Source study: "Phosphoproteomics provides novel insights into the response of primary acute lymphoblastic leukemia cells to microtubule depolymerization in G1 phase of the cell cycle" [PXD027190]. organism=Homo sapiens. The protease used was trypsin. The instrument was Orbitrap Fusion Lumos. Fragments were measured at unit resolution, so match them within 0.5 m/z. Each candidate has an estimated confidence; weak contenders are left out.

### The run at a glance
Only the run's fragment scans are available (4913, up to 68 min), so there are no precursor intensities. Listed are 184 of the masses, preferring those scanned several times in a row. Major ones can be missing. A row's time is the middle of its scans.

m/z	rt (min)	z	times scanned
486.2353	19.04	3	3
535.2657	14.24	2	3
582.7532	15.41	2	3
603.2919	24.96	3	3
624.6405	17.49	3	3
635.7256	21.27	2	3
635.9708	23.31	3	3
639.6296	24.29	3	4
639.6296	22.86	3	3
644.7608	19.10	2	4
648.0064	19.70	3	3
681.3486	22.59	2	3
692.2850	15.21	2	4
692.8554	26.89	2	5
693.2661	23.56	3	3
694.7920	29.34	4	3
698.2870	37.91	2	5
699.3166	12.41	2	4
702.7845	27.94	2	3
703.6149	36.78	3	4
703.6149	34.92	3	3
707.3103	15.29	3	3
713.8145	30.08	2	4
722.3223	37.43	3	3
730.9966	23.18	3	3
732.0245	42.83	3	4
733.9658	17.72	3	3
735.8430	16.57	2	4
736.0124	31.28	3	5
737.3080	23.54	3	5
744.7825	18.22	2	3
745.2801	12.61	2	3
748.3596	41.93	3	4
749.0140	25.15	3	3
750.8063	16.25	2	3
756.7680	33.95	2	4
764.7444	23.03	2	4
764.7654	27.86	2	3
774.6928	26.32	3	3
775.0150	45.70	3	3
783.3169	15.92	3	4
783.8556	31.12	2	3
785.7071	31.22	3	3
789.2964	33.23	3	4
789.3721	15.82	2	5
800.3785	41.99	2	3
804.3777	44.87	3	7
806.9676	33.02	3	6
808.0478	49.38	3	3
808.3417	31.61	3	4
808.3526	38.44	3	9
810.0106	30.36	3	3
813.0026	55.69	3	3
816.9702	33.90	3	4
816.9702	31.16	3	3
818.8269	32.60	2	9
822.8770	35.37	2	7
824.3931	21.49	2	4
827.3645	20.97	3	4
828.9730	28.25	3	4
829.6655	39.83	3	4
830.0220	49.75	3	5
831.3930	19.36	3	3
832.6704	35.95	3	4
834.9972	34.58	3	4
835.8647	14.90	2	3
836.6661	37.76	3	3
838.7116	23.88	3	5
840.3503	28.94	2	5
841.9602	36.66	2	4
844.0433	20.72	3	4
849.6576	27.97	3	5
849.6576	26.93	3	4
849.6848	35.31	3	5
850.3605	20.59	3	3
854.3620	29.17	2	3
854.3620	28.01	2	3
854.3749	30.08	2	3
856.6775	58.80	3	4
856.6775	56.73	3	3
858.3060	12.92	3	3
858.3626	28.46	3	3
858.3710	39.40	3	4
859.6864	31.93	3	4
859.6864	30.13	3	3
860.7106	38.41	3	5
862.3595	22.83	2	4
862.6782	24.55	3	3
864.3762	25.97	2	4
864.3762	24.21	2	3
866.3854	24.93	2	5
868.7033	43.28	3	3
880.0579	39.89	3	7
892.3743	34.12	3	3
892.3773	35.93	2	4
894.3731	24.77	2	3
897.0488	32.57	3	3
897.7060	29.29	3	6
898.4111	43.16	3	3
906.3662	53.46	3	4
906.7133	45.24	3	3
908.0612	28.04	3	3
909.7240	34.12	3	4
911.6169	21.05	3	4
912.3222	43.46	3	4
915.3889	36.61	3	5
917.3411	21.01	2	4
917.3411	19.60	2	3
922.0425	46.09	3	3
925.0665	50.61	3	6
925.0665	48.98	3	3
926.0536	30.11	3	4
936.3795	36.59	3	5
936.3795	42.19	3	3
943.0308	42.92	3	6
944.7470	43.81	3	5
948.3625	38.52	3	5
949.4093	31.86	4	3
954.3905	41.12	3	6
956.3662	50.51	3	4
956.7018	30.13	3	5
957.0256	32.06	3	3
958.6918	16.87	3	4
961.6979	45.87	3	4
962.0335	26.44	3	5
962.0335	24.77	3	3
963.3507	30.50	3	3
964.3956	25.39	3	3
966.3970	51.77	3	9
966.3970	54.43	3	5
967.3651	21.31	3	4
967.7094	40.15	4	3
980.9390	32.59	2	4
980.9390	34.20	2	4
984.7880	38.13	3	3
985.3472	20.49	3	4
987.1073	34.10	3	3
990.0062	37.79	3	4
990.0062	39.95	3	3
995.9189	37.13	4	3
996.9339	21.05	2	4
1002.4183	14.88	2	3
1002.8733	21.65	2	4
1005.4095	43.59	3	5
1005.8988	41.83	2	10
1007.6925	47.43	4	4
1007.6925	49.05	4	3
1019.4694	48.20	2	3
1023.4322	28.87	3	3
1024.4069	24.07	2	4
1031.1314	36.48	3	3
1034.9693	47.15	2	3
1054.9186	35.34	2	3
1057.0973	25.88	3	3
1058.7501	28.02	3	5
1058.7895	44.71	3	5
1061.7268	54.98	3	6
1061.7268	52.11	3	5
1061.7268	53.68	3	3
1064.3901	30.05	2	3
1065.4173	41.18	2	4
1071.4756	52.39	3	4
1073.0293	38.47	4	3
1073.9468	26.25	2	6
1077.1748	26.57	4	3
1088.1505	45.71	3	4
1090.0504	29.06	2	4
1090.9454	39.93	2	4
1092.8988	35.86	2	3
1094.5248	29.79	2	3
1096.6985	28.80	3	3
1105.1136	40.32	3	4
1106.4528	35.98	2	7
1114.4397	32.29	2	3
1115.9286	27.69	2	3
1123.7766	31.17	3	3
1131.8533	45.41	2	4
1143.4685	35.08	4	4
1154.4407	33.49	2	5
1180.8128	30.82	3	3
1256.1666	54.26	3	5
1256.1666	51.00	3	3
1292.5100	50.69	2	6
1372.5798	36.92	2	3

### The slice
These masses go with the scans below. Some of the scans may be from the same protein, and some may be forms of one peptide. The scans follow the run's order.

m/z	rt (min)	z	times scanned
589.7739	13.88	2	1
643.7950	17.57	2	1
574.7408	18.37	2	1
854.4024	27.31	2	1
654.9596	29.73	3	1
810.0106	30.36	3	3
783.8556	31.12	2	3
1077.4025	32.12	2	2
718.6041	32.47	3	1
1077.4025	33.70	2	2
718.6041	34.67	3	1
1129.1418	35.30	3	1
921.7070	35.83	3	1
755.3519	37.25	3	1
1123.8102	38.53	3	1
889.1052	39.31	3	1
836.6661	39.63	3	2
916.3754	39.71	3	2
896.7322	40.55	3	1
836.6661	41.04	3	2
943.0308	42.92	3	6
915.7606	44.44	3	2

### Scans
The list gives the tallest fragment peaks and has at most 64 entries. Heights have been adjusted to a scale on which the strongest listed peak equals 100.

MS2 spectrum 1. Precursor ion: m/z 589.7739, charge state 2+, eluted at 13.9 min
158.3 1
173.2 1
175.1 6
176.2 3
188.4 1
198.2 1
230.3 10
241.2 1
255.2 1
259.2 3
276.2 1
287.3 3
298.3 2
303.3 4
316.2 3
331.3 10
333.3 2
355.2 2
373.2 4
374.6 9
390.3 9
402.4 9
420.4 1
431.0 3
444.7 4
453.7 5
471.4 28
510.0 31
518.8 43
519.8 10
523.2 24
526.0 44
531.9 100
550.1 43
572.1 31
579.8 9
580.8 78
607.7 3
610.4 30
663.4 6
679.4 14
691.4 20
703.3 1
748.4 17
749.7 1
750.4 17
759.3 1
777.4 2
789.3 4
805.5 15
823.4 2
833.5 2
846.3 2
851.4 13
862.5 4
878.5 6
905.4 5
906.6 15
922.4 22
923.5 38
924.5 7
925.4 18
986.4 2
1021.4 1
Peaks accounted for: y1 at 175.1 | y2 at 276.2 | y3 at 333.3 | y4 at 390.3 | y6 at 610.4 | y7 at 777.4 | b1 at 331.3 | b2 at 402.4 | b5 at 789.3 | b6 at 846.3 | y2-NH3 at 259.2 | y3-NH3 at 316.2 | y4-NH3 at 373.2 | y7-H3PO4 at 679.4 | y8-H3PO4 at 750.4 | b3-H3PO4 at 471.4 | b5-H3PO4 at 691.4 | b6-H3PO4 at 748.4 | b7-H3PO4 at 805.5 | b8-H3PO4 at 906.6 | a1 at 303.3 | p-H2O²⁺ at 580.8
ID: (+229.16)-TAS(+79.97)GYGGTR [secure, 99%]

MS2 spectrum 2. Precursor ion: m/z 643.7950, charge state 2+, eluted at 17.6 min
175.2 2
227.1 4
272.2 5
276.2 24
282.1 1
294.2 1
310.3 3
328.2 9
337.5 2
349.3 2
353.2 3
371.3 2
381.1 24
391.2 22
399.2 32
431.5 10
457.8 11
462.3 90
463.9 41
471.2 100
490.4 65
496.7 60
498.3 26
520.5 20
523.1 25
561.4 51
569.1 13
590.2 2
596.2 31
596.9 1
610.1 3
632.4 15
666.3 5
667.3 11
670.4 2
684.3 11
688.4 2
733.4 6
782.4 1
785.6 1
Peaks accounted for: y3 at 391.2 | y4 at 520.5 | b2 at 471.2
ID: (+229.16)-QIES(+79.97)ESER [probable, 95%]

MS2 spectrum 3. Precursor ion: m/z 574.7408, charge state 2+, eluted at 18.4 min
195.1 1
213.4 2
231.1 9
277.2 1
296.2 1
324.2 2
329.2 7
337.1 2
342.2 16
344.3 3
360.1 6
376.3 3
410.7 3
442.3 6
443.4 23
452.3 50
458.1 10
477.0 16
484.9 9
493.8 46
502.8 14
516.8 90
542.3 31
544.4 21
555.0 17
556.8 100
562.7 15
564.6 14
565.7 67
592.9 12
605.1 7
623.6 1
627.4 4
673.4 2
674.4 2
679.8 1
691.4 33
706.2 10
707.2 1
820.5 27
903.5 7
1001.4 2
Peaks accounted for: y2 at 329.2 | y3 at 458.1 | y4 at 605.1 | y5 at 706.2 | b1 at 344.3 | b2 at 443.4 | b3 at 544.4 | b4 at 691.4 | b5 at 820.5 | b6 at 1001.4 | y2-H3PO4 at 231.1 | y3-H3PO4 at 360.1 | b4-H2O at 673.4 | b6-H3PO4 at 903.5 | p-H2O²⁺ at 565.7
ID: (+229.16)-NVTM(+15.99)ET(+79.97)E [secure, 99%]

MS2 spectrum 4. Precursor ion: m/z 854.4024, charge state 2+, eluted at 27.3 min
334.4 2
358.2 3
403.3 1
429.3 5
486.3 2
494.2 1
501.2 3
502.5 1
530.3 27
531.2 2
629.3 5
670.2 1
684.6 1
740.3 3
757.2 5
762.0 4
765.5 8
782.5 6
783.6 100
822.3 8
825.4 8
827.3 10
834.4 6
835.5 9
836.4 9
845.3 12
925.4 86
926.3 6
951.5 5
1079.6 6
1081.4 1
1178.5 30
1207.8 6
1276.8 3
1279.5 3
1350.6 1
Peaks accounted for: y3 at 334.4 | y4 at 501.2 | y5 at 629.3 | y6 at 757.2 | y8 at 925.4 | y11 at 1178.5 | y12 at 1279.5 | y13 at 1350.6 | b1 at 358.2 | b2 at 429.3 | b3 at 530.3 | b6 at 783.6 | b8 at 951.5 | b9 at 1079.6 | b10 at 1207.8 | y4-H3PO4 at 403.3 | y6-NH3 at 740.3 | y8-H3PO4 at 827.3 | b6-H2O at 765.5 | b11-H3PO4 at 1276.8 | p-H2O²⁺ at 845.3 | y8 iso1 at 926.3
ID: (+229.16)-QATPGVPAQQS(+79.97)PSM [probable, 85%]; or (+229.16)-QATPGVPAQQSPS(+79.97)M [outside chance, 15%]
The fragments leave the site open.

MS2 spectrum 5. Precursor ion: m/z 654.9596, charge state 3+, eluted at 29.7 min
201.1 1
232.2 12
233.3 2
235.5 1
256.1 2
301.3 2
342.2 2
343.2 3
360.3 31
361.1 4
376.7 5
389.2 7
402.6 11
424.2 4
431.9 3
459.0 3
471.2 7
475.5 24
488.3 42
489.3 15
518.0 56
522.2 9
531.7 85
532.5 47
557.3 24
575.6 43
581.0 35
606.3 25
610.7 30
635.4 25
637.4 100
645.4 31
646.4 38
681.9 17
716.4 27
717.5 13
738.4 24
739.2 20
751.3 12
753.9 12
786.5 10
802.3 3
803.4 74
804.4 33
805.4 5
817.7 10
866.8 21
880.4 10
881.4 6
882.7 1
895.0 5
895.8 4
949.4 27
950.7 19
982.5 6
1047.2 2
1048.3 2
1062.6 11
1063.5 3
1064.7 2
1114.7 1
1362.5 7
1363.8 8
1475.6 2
Peaks accounted for: y2 at 232.2 | y3 at 360.3 | y4 at 488.3 | y5²⁺ at 301.3 | y6 at 716.4 | y7 at 803.4 | y7²⁺ at 402.6 | y8²⁺ at 459.0 | b4 at 751.3 | b5 at 880.4 | b7²⁺ at 581.0 | b9 at 1362.5 | b9²⁺ at 681.9 | b10 at 1475.6 | b10²⁺ at 738.4 | b11²⁺ at 802.3 | b12²⁺ at 866.8 | b13²⁺ at 895.0 | y3-H2O at 342.2 | y3-NH3 at 343.2 | y4-NH3 at 471.2 | y7-NH3 at 786.5 | y10-H3PO4 at 1114.7 | b6-H3PO4 at 949.4 | b6-H3PO4²⁺ at 475.5 | b7-H3PO4 at 1062.6 | b7-H3PO4²⁺ at 531.7 | b8-H3PO4²⁺ at 575.6 | b12-H3PO4²⁺ at 817.7 | y3 iso1 at 361.1 | y4 iso1 at 489.3 | y6 iso1 at 717.5 | y7 iso1 at 804.4 | b5 iso1 at 881.4 | b7-H3PO4 iso1 at 1063.5
ID: (+229.16)-ENDYES(+79.97)ISDLQQGR [secure, 99%]

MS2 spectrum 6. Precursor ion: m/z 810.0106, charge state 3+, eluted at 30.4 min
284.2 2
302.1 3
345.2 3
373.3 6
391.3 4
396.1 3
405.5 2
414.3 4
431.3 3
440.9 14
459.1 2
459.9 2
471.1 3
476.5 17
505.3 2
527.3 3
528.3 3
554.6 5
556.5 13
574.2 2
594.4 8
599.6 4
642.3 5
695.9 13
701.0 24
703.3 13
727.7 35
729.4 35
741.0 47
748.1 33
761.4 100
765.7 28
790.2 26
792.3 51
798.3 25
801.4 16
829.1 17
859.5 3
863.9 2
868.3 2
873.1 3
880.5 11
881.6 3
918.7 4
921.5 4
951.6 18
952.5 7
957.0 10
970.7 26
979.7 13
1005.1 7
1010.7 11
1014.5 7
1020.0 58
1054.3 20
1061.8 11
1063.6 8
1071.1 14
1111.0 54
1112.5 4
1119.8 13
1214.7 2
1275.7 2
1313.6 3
Peaks accounted for: y4 at 471.1 | b3 at 431.3 | b4 at 594.4 | b7 at 880.5 | b7²⁺ at 440.9 | b8 at 951.6 | b8²⁺ at 476.5 | b9²⁺ at 556.5 | b11 at 1313.6 | b12²⁺ at 701.0 | b18²⁺ at 979.7 | b20²⁺ at 1119.8 | y4-H3PO4 at 373.3 | y9-H3PO4 at 859.5 | b6-NH3 at 792.3 | b13-H2O²⁺ at 727.7 | b18-H2O²⁺ at 970.7 | b15²⁺ or y8 at 829.1 | b7 iso1 at 881.6 | b8 iso1 at 952.5
ID: (+229.16)-GGSYSQAAC(+57.02)SDSAQGSDVS(+79.97)LTA [uncertain, 55%]; or (+229.16)-GGSYSQAAC(+57.02)SDSAQGSDVSLT(+79.97)A [outside chance, 15%]; or (+229.16)-GGSYSQAAC(+57.02)SDSAQGS(+79.97)DVSLTA [outside chance, 15%]; or none of these [outside chance, 15%]
The fragments leave the site open.

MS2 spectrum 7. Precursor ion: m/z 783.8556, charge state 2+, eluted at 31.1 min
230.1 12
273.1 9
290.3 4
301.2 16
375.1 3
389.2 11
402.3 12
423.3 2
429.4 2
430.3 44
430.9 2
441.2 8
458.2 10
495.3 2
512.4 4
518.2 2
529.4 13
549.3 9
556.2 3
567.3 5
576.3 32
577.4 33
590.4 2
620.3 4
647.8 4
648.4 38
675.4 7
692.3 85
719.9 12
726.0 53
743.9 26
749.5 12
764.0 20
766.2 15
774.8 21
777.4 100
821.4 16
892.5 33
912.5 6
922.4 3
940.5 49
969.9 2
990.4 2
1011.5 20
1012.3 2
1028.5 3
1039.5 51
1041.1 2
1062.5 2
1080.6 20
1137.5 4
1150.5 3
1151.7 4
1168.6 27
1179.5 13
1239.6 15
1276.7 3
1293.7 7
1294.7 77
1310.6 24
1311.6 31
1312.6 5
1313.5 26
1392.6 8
Peaks accounted for: y2 at 290.3 | y3 at 389.2 | y4 at 556.2 | y8 at 990.4 | y9 at 1137.5 | b1 at 301.2 | b2 at 430.3 | b3 at 577.4 | b4 at 648.4 | b5 at 777.4 | b6 at 940.5 | b7 at 1011.5 | b10 at 1392.6 | y4-H3PO4 at 458.2 | y5-H3PO4 at 529.4 | y6-H3PO4 at 692.3 | y7-H3PO4 at 821.4 | y8-H3PO4 at 892.5 | y9-H3PO4 at 1039.5 | y10-H3PO4 at 1168.6 | b6-H2O at 922.4 | b8-H3PO4 at 1080.6 | b9-H3PO4 at 1179.5 | b10-H3PO4 at 1294.7 | a2 at 402.3 | a3 at 549.3 | a4 at 620.3 | a6 at 912.5 | a8 at 1150.5 | y2-NH3 or a1 at 273.1 | p-H2O²⁺ at 774.8 | b7 iso1 at 1012.3
ID: (+229.16)-AEFAEYAS(+79.97)VDR [secure, 99%]

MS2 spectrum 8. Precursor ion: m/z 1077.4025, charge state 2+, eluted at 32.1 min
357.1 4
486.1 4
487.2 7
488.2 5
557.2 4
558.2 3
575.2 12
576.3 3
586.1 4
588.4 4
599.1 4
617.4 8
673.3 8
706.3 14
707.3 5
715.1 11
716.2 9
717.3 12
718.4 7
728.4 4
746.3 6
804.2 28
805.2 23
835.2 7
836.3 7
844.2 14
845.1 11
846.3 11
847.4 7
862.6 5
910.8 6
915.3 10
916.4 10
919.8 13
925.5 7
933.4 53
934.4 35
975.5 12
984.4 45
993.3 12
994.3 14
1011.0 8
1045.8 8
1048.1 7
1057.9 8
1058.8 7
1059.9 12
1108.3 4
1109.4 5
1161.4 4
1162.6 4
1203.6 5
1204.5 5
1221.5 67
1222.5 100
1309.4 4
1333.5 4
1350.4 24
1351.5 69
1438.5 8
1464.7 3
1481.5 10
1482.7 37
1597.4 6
Peaks accounted for: y6 at 673.3 | y7 at 804.2 | y8 at 933.4 | y10 at 1161.4 | b3 at 487.2 | b4 at 588.4 | b5 at 717.3 | b6 at 846.3 | b7 at 993.3 | b8 at 1108.3 | b9 at 1221.5 | b10 at 1350.4 | b11 at 1481.5 | y6-H3PO4 at 575.2 | y7-H3PO4 at 706.3 | y8-H3PO4 at 835.2 | y8-H2O at 915.3 | b7-H2O at 975.5 | b9-H2O at 1203.6 | y6-H3PO4 iso1 at 576.3 | y7-H3PO4 iso1 at 707.3 | b5 iso1 at 718.4 | b6 iso1 at 847.4 | y8 iso1 at 934.4
ID: (+229.16)-AADTEEM(+15.99)DIEMDS(+79.97)GDEA [secure, 99%]

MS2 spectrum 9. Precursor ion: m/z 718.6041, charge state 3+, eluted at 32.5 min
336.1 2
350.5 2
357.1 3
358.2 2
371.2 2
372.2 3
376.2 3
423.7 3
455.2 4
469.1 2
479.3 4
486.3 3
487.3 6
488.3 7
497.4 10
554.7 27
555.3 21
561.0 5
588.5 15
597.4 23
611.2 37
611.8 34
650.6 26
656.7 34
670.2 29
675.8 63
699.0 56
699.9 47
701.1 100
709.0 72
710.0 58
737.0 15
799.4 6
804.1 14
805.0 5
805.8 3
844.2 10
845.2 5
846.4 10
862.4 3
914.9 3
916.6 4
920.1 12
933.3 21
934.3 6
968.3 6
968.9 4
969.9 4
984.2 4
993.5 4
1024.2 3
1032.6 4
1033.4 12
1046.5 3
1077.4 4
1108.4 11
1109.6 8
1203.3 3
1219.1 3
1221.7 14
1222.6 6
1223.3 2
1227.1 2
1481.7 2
The same neutral mass as scan 8, in a different charge state and at about the same time. Shared peaks include that scan's b4, b6, b7, b8, b9, b11, y7 and y8.
Peaks accounted for: y7 at 804.1 | y8 at 933.3 | y9 at 1046.5 | b2 at 372.2 | b3 at 487.3 | b4 at 588.5 | b6 at 846.4 | b7 at 993.5 | b7²⁺ at 497.4 | b8 at 1108.4 | b8²⁺ at 554.7 | b9 at 1221.7 | b9²⁺ at 611.2 | b10²⁺ at 675.8 | b11 at 1481.7 | b15²⁺ at 968.3 | b16-H3PO4²⁺ at 984.2 | y7 iso1 at 805.0 | y8 iso1 at 934.3 | b9 iso1 at 1222.6
ID: (+229.16)-AADTEEM(+15.99)DIEMDS(+79.97)GDEA [probable, 90%]

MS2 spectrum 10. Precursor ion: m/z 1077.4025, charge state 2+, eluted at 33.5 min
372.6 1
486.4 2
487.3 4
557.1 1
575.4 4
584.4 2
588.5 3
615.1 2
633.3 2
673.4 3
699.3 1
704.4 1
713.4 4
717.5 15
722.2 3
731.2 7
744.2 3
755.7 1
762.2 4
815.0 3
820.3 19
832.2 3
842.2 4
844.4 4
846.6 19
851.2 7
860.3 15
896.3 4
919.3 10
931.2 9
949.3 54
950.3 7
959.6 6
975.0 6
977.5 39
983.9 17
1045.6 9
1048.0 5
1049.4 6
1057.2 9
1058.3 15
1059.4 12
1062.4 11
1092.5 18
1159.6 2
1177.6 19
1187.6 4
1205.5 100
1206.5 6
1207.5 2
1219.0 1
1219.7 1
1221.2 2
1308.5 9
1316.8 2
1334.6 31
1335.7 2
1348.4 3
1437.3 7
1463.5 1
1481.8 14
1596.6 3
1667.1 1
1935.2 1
Same precursor as scan 8. A modification may sit on another residue here, which would move the fragments between the two sites. The peaks in common include scan 8's b3, b4, b5, b6, b11 and y6.
Peaks accounted for: y6 at 673.4 | y7 at 820.3 | y8 at 949.3 | y9 at 1062.4 | y11 at 1308.5 | b3 at 487.3 | b4 at 588.5 | b5 at 717.5 | b6 at 846.6 | b7 at 977.5 | b8 at 1092.5 | b9 at 1205.5 | b10 at 1334.6 | b11 at 1481.8 | b12 at 1596.6 | y6-H3PO4 at 575.4 | y7-H3PO4 at 722.2 | y8-H3PO4 at 851.2 | y8-H2O at 931.2 | b7-H2O at 959.6 | b9-H2O at 1187.6 | y10 or a9 at 1177.6 | y8 iso1 at 950.3 | b9 iso1 at 1206.5 | b10 iso1 at 1335.7
ID: (+229.16)-AADTEEMDIEM(+15.99)DS(+79.97)GDEA [secure, 99%]

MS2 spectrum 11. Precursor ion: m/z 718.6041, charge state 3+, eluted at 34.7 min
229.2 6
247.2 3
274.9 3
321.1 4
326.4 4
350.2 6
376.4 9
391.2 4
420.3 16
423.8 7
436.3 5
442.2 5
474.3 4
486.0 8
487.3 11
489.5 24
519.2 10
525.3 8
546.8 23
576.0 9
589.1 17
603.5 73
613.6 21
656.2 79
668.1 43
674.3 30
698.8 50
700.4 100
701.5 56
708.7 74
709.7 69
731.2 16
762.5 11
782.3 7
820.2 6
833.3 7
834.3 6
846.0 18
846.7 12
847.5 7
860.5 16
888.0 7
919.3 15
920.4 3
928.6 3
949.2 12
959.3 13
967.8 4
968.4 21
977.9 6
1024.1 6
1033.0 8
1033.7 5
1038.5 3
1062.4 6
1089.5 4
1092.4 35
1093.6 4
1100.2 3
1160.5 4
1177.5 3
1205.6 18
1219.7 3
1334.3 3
Same neutral mass as scan 10, at another charge. Recurring here: that scan's b3, b8, b9, y7, y8 and y9.
Peaks accounted for: y4 at 391.2 | y7 at 820.2 | y8 at 949.2 | y9 at 1062.4 | y10 at 1177.5 | b3 at 487.3 | b7²⁺ at 489.5 | b8 at 1092.4 | b8²⁺ at 546.8 | b9 at 1205.6 | b9²⁺ at 603.5 | b10²⁺ at 668.1 | b15²⁺ at 968.4 | b16²⁺ at 1033.0 | b13-H3PO4²⁺ at 833.3 | b15-H3PO4²⁺ at 919.3 | b15-H2O²⁺ or b7-H2O at 959.3 | b8 iso1 at 1093.6
ID: (+229.16)-AADTEEMDIEM(+15.99)DS(+79.97)GDEA [probable, 90%]

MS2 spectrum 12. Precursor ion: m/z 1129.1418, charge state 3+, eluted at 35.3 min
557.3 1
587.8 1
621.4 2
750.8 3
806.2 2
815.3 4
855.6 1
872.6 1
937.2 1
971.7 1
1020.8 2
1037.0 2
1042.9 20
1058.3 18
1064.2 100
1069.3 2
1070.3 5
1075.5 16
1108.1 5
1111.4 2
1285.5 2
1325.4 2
Peaks accounted for: y14²⁺ at 1069.3 | b3 at 621.4 | b15²⁺ at 1058.3 | y10-H3PO4²⁺ at 750.8 | y11-H3PO4²⁺ at 815.3
ID: (+229.16)-EM(+15.99)DESLANLS(+79.97)EDEYYS(+79.97)EEERNAK(+229.16) [uncertain, 40%]; or (+229.16)-EM(+15.99)DES(+79.97)LANLSEDEYYS(+79.97)EEERNAK(+229.16) [uncertain, 40%]; or none of these [outside chance, 20%]
The fragments leave the site open.

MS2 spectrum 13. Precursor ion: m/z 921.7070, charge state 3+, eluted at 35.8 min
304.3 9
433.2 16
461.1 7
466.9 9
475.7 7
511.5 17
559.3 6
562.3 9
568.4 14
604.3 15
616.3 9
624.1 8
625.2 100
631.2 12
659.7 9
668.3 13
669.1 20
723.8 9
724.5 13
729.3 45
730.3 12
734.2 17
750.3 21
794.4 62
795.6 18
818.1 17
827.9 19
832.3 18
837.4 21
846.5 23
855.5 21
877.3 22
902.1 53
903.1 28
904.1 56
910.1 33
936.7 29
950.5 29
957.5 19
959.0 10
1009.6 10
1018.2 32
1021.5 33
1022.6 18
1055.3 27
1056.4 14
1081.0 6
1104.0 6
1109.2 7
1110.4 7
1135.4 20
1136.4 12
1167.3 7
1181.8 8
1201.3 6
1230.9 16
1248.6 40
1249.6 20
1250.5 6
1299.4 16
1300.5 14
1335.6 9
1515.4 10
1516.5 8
Peaks accounted for: y2 at 304.3 | y3 at 433.2 | y4 at 562.3 | y5 at 729.3 | y7 at 1055.3 | y9 at 1299.4 | y11 at 1515.4 | b4 at 750.3 | b5 at 837.4 | b6 at 950.5 | b6²⁺ at 475.7 | b7 at 1021.5 | b8 at 1135.4 | b8²⁺ at 568.4 | b9 at 1248.6 | b10 at 1335.6 | b10²⁺ at 668.3 | b14²⁺ at 936.7 | b15²⁺ at 1018.2 | b18²⁺ at 1230.9 | y5-H3PO4 at 631.2 | y6-H3PO4 at 794.4 | y7-H3PO4 at 957.5 | y8-NH3 at 1167.3 | y9-H3PO4 at 1201.3 | y5 iso1 at 730.3 | y6-H3PO4 iso1 at 795.6 | b7 iso1 at 1022.6 | y7 iso1 at 1056.4 | b8 iso1 at 1136.4 | b9 iso1 at 1249.6 | y9 iso1 at 1300.5 | y11 iso1 at 1516.5
ID: (+229.16)-EM(+15.99)DESLANLSEDEYYS(+79.97)EEER [secure, 99%]

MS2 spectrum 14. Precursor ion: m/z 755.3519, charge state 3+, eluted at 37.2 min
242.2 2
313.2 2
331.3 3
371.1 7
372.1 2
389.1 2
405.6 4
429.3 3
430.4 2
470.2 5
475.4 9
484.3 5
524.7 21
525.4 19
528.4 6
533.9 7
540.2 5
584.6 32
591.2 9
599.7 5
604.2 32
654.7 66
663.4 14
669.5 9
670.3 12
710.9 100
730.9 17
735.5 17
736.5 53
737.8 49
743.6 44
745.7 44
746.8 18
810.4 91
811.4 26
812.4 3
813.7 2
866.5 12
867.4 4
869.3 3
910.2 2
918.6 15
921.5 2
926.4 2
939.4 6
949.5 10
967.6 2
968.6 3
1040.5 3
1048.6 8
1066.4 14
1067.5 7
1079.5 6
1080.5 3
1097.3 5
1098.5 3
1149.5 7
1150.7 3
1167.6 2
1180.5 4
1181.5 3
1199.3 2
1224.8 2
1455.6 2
Peaks accounted for: y3 at 429.3 | y4 at 528.4 | y7 at 810.4 | y7²⁺ at 405.6 | y8 at 939.4 | y8²⁺ at 470.2 | y9 at 1040.5 | y10 at 1097.3 | y11²⁺ at 599.7 | b5 at 866.5 | b6 at 967.6 | b7 at 1066.4 | b8 at 1167.6 | b8²⁺ at 584.6 | b9 at 1224.8 | b10²⁺ at 663.4 | b15²⁺ at 918.6 | y3-H3PO4 at 331.3 | y10-H2O at 1079.5 | y11-H2O at 1180.5 | b4-H2O at 735.5 | b4-NH3 at 736.5 | b6-H2O at 949.5 | b7-H3PO4 at 968.6 | b7-H2O at 1048.6 | b8-H2O at 1149.5 | b9-H2O²⁺ at 604.2 | b10-H2O²⁺ at 654.7 | y11-H2O²⁺ or y11-NH3²⁺ at 591.2 | y7 iso1 at 811.4 | b5 iso1 at 867.4 | b7 iso1 at 1067.5 | y10-H2O iso1 at 1080.5 | y10 iso1 at 1098.5 | y11-H2O iso1 at 1181.5
ID: (+229.16)-S(+79.97)IQDLTVTGTEPGQVSS(+79.97)R [uncertain, 60%]; or (+229.16)-S(+79.97)IQDLTVTGTEPGQVS(+79.97)SR [uncertain, 40%]
The fragments leave the site open.

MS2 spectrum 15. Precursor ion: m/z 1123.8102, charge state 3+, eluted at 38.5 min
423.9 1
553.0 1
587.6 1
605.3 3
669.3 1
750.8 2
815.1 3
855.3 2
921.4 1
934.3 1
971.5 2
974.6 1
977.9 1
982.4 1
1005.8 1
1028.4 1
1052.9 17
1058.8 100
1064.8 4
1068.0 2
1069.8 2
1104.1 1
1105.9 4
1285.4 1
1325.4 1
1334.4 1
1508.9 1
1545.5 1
Peaks accounted for: b3 at 605.3 | y10-H3PO4²⁺ at 750.8 | y11-H3PO4²⁺ at 815.1
ID: (+229.16)-EMDESLANLS(+79.97)EDEYYS(+79.97)EEERNAK(+229.16) [favoured, 70%]; or (+229.16)-EMDES(+79.97)LANLSEDEYYS(+79.97)EEERNAK(+229.16) [outside chance, 10%]; or none of these [outside chance, 20%]
The fragments leave the site open.

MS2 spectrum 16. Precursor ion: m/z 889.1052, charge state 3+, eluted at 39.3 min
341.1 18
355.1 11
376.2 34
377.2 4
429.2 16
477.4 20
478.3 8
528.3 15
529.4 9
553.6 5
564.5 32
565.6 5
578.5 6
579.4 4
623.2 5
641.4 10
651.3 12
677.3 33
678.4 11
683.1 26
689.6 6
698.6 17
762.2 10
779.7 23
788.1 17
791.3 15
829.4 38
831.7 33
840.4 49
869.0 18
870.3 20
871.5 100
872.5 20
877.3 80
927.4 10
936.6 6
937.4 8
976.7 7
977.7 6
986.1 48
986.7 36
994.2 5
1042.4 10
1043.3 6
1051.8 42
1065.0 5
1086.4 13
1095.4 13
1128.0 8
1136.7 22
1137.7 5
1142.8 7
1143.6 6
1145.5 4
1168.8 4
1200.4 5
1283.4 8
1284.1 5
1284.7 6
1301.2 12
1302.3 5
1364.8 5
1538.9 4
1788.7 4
Peaks accounted for: y1 at 376.2 | y2 at 477.4 | y3 at 564.5 | y4 at 677.3 | y11 at 1364.8 | y11²⁺ at 683.1 | y13²⁺ at 762.2 | y16²⁺ at 927.4 | b10 at 1200.4 | b16 at 1788.7 | b19²⁺ at 1051.8 | b21²⁺ at 1145.5 | b11-H2O at 1283.4 | b17-H2O²⁺ at 936.6 | b18-H2O²⁺ at 986.1 | b19-H2O²⁺ at 1042.4 | b21-H2O²⁺ at 1136.7 | b11²⁺ or b12-H3PO4²⁺ at 651.3 | y15²⁺ or y6 at 877.3 | b20-H2O²⁺ or b20-NH3²⁺ at 1086.4 | b20²⁺ or y19-H2O²⁺ at 1095.4 | y1 iso1 at 377.2 | y2 iso1 at 478.3 | y3 iso1 at 565.6 | y4 iso1 at 678.4
ID: (+229.16)-AASADS(+79.97)TTEGTPADGFTVLSTK(+229.16) [uncertain, 45%]; or (+229.16)-AAS(+79.97)ADSTTEGTPADGFTVLSTK(+229.16) [outside chance, 35%]; or (+229.16)-AASADST(+79.97)TEGTPADGFTVLSTK(+229.16) [outside chance, 5%]; or none of these [outside chance, 15%]
The fragments leave the site open.

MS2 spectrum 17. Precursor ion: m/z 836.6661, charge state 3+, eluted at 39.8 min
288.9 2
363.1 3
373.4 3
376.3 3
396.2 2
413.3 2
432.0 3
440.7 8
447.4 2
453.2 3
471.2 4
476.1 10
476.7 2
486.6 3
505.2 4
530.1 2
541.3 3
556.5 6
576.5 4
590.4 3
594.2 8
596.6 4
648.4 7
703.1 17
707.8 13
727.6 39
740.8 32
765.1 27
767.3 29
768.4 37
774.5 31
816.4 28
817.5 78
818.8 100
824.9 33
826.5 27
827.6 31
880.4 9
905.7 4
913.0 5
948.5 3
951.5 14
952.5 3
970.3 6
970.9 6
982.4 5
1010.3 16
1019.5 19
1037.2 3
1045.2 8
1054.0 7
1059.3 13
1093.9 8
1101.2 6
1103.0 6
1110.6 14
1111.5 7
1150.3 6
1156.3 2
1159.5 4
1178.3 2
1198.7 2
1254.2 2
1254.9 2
Peaks accounted for: y10 at 948.5 | b4 at 594.2 | b8 at 951.5 | b13²⁺ at 816.4 | b18²⁺ at 1059.3 | b20²⁺ at 1159.5 | b11-H3PO4²⁺ at 648.4 | b13-H3PO4²⁺ at 767.3 | b19-H3PO4²⁺ at 1054.0 | b19-H2O²⁺ at 1093.9 | b20-H3PO4²⁺ at 1110.6 | b7 or b14²⁺ at 880.4 | b17²⁺ or b18-H3PO4²⁺ at 1010.3
ID: (+229.16)-GGSYSQAAC(+57.02)S(+79.97)DS(+79.97)AQGSDVSLTA [outside chance, 20%]; or (+229.16)-GGSYSQAAC(+57.02)S(+79.97)DSAQGS(+79.97)DVSLTA [outside chance, 15%]; or (+229.16)-GGSYSQAAC(+57.02)SDS(+79.97)AQGS(+79.97)DVSLTA [outside chance, 10%]; or (+229.16)-GGSYSQAAC(+57.02)S(+79.97)DSAQGSDVS(+79.97)LTA [outside chance, 5%]; or none of these [uncertain, 50%]
The fragments leave the site open.

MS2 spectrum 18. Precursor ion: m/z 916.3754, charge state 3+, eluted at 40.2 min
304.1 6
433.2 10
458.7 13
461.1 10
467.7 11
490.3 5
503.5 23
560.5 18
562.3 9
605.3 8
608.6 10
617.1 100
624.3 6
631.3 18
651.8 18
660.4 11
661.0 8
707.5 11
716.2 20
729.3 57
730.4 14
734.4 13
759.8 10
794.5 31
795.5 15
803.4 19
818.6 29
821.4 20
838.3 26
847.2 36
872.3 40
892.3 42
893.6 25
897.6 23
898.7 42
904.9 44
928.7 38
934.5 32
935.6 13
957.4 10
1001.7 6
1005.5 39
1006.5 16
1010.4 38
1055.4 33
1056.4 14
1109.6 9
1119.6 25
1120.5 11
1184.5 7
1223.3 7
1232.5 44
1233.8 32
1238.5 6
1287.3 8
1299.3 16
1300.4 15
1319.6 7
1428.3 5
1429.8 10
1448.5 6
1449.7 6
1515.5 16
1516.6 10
Against scan 13, the neutral mass is about 15.99 Da lighter. Recurring here: scan 13's y2, y3, y4, y5, y7, y9 and y11. Moved by the same mass: that scan's b4 to 734.4, b5 to 821.4, b6 to 934.5, b7 to 1005.5, b8 to 1119.6.
Peaks accounted for: y2 at 304.1 | y3 at 433.2 | y4 at 562.3 | y5 at 729.3 | y6 at 892.3 | y7 at 1055.4 | y8 at 1184.5 | y9 at 1299.3 | y11 at 1515.5 | y13²⁺ at 872.3 | b2 at 490.3 | b3 at 605.3 | b4 at 734.4 | b5 at 821.4 | b6 at 934.5 | b7 at 1005.5 | b7²⁺ at 503.5 | b8 at 1119.6 | b8²⁺ at 560.5 | b9 at 1232.5 | b9²⁺ at 617.1 | b10 at 1319.6 | b10²⁺ at 660.4 | b13²⁺ at 847.2 | b14²⁺ at 928.7 | b15²⁺ at 1010.4 | b19²⁺ at 1287.3 | y5-H3PO4 at 631.3 | y6-H3PO4 at 794.5 | y7-H3PO4 at 957.4 | b5-H2O at 803.4 | b19-H3PO4²⁺ at 1238.5 | y5 iso1 at 730.4 | y6-H3PO4 iso1 at 795.5 | b6 iso1 at 935.6 | b7 iso1 at 1006.5 | y7 iso1 at 1056.4 | b8 iso1 at 1120.5 | y9 iso1 at 1300.4 | y11 iso1 at 1516.6
ID: (+229.16)-EMDESLANLSEDEYYS(+79.97)EEER [secure, 98%]

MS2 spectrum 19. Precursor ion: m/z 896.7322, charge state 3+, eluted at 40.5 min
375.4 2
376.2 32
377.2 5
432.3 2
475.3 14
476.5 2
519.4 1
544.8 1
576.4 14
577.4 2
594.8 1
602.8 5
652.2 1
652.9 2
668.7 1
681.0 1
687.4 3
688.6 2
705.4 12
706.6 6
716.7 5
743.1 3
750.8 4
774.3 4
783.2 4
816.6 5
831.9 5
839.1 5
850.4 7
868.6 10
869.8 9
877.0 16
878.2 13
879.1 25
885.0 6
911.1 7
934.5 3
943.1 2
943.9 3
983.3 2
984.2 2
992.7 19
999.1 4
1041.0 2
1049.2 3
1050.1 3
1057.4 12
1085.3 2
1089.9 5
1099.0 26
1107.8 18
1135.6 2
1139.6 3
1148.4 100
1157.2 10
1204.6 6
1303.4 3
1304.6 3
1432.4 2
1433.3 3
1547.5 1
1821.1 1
Peaks accounted for: y1 at 376.2 | y2 at 475.3 | y3 at 576.4 | y4 at 705.4 | y5 at 868.6 | y10²⁺ at 743.1 | y11²⁺ at 816.6 | b2 at 432.3 | b7 at 1057.4 | b8 at 1204.6 | b9 at 1303.4 | b10 at 1432.4 | b10²⁺ at 716.7 | b11 at 1547.5 | b11²⁺ at 774.3 | b13²⁺ at 911.1 | b14²⁺ at 992.7 | b17²⁺ at 1157.2 | y4-H2O at 687.4 | b17-H2O²⁺ at 1148.4 | b16²⁺ or b17-H3PO4²⁺ at 1107.8 | y1 iso1 at 377.2 | y2 iso1 at 476.5 | y3 iso1 at 577.4 | y4 iso1 at 706.6 | b9 iso1 at 1304.6
ID: (+229.16)-DSSS(+79.97)QENM(+15.99)VEDC(+57.02)LYETVK(+229.16) [favoured, 80%]; or (+229.16)-DSS(+79.97)SQENM(+15.99)VEDC(+57.02)LYETVK(+229.16) [outside chance, 15%]
The fragments leave the site open.

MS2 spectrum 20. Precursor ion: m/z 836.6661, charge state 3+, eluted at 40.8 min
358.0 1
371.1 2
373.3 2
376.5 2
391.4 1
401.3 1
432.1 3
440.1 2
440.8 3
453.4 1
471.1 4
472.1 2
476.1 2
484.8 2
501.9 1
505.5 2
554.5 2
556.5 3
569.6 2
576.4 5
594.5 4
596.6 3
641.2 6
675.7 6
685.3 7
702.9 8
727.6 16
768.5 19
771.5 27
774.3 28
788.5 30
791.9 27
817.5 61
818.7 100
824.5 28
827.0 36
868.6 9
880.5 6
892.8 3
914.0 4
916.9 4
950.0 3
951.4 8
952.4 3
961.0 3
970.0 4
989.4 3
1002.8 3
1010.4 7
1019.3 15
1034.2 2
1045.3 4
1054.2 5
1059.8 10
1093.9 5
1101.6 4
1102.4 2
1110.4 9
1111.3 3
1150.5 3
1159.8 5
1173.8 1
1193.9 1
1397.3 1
Peaks accounted for: b4 at 594.5 | b7 at 880.5 | b8 at 951.4 | b15²⁺ at 868.6 | b18²⁺ at 1059.8 | y4-H2O at 373.3 | b4-H2O at 576.4 | b13-H3PO4²⁺ at 727.6 | b17-H3PO4²⁺ at 961.0 | b19-H3PO4²⁺ at 1054.2 | b19-H2O²⁺ at 1093.9 | b20-H3PO4²⁺ at 1110.4 | b20-H2O²⁺ at 1150.5
ID: (+229.16)-GGSYSQAAC(+57.02)SDS(+79.97)AQGS(+79.97)DVSLTA [outside chance, 25%]; or (+229.16)-GGSYSQAAC(+57.02)S(+79.97)DSAQGS(+79.97)DVSLTA [outside chance, 20%]; or none of these [uncertain, 55%]
The fragments leave the site open.

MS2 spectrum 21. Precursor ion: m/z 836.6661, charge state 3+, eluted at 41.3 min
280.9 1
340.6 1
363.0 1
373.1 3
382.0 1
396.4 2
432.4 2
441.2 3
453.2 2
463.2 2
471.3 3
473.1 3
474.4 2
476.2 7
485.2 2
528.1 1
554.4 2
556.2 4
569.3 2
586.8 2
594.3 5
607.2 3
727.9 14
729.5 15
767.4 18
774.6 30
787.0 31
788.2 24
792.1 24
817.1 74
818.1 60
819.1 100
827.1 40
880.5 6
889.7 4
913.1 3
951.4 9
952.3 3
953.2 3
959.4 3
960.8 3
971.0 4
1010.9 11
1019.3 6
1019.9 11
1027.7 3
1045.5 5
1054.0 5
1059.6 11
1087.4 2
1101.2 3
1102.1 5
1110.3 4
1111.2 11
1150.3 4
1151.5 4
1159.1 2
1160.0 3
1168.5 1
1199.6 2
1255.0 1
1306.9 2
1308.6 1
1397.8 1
Peaks accounted for: b4 at 594.3 | b8 at 951.4 | b18²⁺ at 1059.6 | y4-H2O at 373.1 | b13-H3PO4²⁺ at 767.4 | b17-H3PO4²⁺ at 960.8 | b19-H3PO4²⁺ at 1054.0
ID: (+229.16)-GGSYSQAAC(+57.02)S(+79.97)DS(+79.97)AQGSDVSLTA [outside chance, 25%]; or (+229.16)-GGSYSQAAC(+57.02)SDS(+79.97)AQGS(+79.97)DVSLTA [outside chance, 15%]; or (+229.16)-GGSYSQAAC(+57.02)S(+79.97)DSAQGS(+79.97)DVSLTA [outside chance, 10%]; or none of these [uncertain, 50%]
The fragments leave the site open.

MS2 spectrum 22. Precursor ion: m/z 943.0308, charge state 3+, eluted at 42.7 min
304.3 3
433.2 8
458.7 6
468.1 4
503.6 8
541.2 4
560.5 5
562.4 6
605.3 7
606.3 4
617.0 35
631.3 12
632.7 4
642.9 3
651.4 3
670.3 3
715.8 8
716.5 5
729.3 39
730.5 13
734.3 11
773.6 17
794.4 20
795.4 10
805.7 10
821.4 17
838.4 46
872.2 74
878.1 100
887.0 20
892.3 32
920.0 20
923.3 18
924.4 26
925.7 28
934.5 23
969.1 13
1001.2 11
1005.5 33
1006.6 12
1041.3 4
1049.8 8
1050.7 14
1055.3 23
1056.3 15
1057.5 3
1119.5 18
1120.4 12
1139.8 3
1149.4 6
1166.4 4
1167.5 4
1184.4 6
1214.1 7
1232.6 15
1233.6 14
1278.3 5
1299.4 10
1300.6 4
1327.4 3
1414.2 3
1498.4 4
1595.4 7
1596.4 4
Relative to scan 18, this peptide measures about 79.97 Da heavier. The peaks in common include that scan's y2, y3, y4, y5, y6, y7, y8 and y9. Moved by the same mass, divided by the ion's charge: scan 18's b13²⁺ to 887.0, y11 to 1595.4.
Peaks accounted for: y2 at 304.3 | y3 at 433.2 | y4 at 562.4 | y5 at 729.3 | y6 at 892.3 | y7 at 1055.3 | y8 at 1184.4 | y9 at 1299.4 | y11 at 1595.4 | b3 at 605.3 | b4 at 734.3 | b5 at 821.4 | b6 at 934.5 | b7 at 1005.5 | b8 at 1119.5 | b9 at 1232.6 | b9²⁺ at 617.0 | b13²⁺ at 887.0 | b15²⁺ at 1049.8 | y5-H3PO4 at 631.3 | y6-H3PO4 at 794.4 | y8-H2O at 1166.4 | b10-H3PO4²⁺ at 651.4 | b11-H3PO4²⁺ at 715.8 | b12-H3PO4²⁺ at 773.6 | b13-H2O²⁺ at 878.1 | b15-H3PO4²⁺ at 1001.2 | b19-H3PO4²⁺ at 1278.3 | y5 iso1 at 730.5 | y6-H3PO4 iso1 at 795.4 | b7 iso1 at 1006.6 | y7 iso1 at 1056.3 | b8 iso1 at 1120.4 | y8-H2O iso1 at 1167.5 | b9 iso1 at 1233.6 | y11 iso1 at 1596.4
ID: (+229.16)-EMDESLANLS(+79.97)EDEYYS(+79.97)EEER [probable, 85%]; or (+229.16)-EMDESLANLS(+79.97)EDEYY(+79.97)SEEER [outside chance, 10%]
The fragments leave the site open.

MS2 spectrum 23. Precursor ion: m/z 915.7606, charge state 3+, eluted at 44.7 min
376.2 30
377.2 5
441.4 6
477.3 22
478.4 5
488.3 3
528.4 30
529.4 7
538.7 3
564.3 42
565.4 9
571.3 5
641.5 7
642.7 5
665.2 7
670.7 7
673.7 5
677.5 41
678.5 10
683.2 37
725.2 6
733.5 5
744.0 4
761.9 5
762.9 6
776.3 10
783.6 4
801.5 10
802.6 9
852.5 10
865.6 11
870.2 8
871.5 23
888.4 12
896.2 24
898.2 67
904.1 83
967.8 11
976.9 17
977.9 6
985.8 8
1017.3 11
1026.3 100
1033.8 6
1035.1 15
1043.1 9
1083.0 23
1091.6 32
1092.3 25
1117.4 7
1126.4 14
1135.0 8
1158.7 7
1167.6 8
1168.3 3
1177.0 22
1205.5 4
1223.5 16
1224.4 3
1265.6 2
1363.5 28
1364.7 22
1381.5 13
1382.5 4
Peaks accounted for: y1 at 376.2 | y2 at 477.3 | y3 at 564.3 | y4 at 677.5 | y5 at 776.3 | y11 at 1364.7 | y11²⁺ at 683.2 | y12²⁺ at 733.5 | y13²⁺ at 761.9 | b5 at 725.2 | b11 at 1381.5 | b18²⁺ at 1035.1 | b19²⁺ at 1091.6 | b20²⁺ at 1135.0 | b3-H3PO4 at 441.4 | b9-H2O at 1205.5 | b11-H2O at 1363.5 | b11-H3PO4²⁺ at 642.7 | b15-H2O²⁺ at 852.5 | b18-H2O²⁺ at 1026.3 | b17²⁺ or b18-H3PO4²⁺ at 985.8 | b9 or y21²⁺ at 1223.5 | y1 iso1 at 377.2 | y2 iso1 at 478.4 | y3 iso1 at 565.4 | y4 iso1 at 678.5 | b11 iso1 at 1382.5
ID: (+229.16)-AAS(+79.97)ADS(+79.97)TTEGTPADGFTVLSTK(+229.16) [uncertain, 55%]; or (+229.16)-AAS(+79.97)ADST(+79.97)TEGTPADGFTVLSTK(+229.16) [outside chance, 25%]; or (+229.16)-AAS(+79.97)ADSTT(+79.97)EGTPADGFTVLSTK(+229.16) [outside chance, 5%]; or none of these [outside chance, 15%]
The fragments leave the site open.

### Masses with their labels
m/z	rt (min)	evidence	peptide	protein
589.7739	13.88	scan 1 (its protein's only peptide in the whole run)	(+229.16)-TAS(+79.97)GYGGTR	SARAF (rests on one peptide)
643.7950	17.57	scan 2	(+229.16)-QIES(+79.97)ESER	MAP3K7
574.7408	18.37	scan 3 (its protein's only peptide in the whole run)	(+229.16)-NVTM(+15.99)ET(+79.97)E	SRP9 (rests on one peptide)
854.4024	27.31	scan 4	(+229.16)-QATPGVPAQQS(+79.97)PSM (site uncertain)	KDM1A
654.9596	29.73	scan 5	(+229.16)-ENDYES(+79.97)ISDLQQGR	PAG1
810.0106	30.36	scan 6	(+229.16)-GGSYSQAAC(+57.02)SDSAQGSDVS(+79.97)LTA (site uncertain)	HLA-B
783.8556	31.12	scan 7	(+229.16)-AEFAEYAS(+79.97)VDR	PAG1
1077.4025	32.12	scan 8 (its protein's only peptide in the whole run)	(+229.16)-AADTEEM(+15.99)DIEMDS(+79.97)GDEA	MBD2 (rests on one peptide)
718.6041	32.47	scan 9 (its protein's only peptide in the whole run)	(+229.16)-AADTEEM(+15.99)DIEMDS(+79.97)GDEA	MBD2 (rests on one peptide)
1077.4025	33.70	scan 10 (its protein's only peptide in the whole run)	(+229.16)-AADTEEMDIEM(+15.99)DS(+79.97)GDEA	MBD2 (rests on one peptide)
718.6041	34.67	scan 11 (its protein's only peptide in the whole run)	(+229.16)-AADTEEMDIEM(+15.99)DS(+79.97)GDEA	MBD2 (rests on one peptide)
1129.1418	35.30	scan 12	(+229.16)-EM(+15.99)DESLANLS(+79.97)EDEYYS(+79.97)EEERNAK(+229.16) (only a guess)	KDM1A, if the peptide is right
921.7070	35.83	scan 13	(+229.16)-EM(+15.99)DESLANLSEDEYYS(+79.97)EEER	KDM1A
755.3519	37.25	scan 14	(+229.16)-S(+79.97)IQDLTVTGTEPGQVSS(+79.97)R (site uncertain)	MAP3K7
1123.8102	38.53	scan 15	(+229.16)-EMDESLANLS(+79.97)EDEYYS(+79.97)EEERNAK(+229.16) (uncertain)	KDM1A, if the peptide is right
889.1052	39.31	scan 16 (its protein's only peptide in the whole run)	(+229.16)-AASADS(+79.97)TTEGTPADGFTVLSTK(+229.16) (site uncertain)	MACROH2A1 (rests on one peptide)
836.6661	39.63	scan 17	(+229.16)-GGSYSQAAC(+57.02)S(+79.97)DS(+79.97)AQGSDVSLTA (only a guess)	HLA-B, if the peptide is right
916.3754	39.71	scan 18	(+229.16)-EMDESLANLSEDEYYS(+79.97)EEER	KDM1A
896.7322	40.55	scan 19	(+229.16)-DSSS(+79.97)QENM(+15.99)VEDC(+57.02)LYETVK(+229.16) (site uncertain)	PAG1
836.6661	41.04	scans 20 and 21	(+229.16)-GGSYSQAAC(+57.02)SDS(+79.97)AQGS(+79.97)DVSLTA (only a guess)	HLA-B, if the peptide is right
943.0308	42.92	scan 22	(+229.16)-EMDESLANLS(+79.97)EDEYYS(+79.97)EEER (site uncertain)	KDM1A
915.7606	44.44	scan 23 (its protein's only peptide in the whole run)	(+229.16)-AAS(+79.97)ADS(+79.97)TTEGTPADGFTVLSTK(+229.16) (site uncertain)	MACROH2A1 (rests on one peptide)

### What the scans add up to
- Scans 2 and 14: 2 peptides of Mitogen-activated protein kinase kinase kinase 7 (MAP3K7, O43318). These scans cover residues 64-71 and 439-456 of its 606 residues.
- Scans 4, 13, 18 and 22: 2 peptides of Lysine-specific histone demethylase 1A (KDM1A, O60341). These scans cover residues 122-141 and 839-852 of its 852 residues. Scans 12 and 15 may belong here too.
- Scans 5, 7 and 19: 3 peptides of Phosphoprotein associated with glycosphingolipid-enriched microdomains 1 (PAG1, Q9NWQ8). These scans cover residues 168-185, 222-232 and 414-427 of its 432 residues.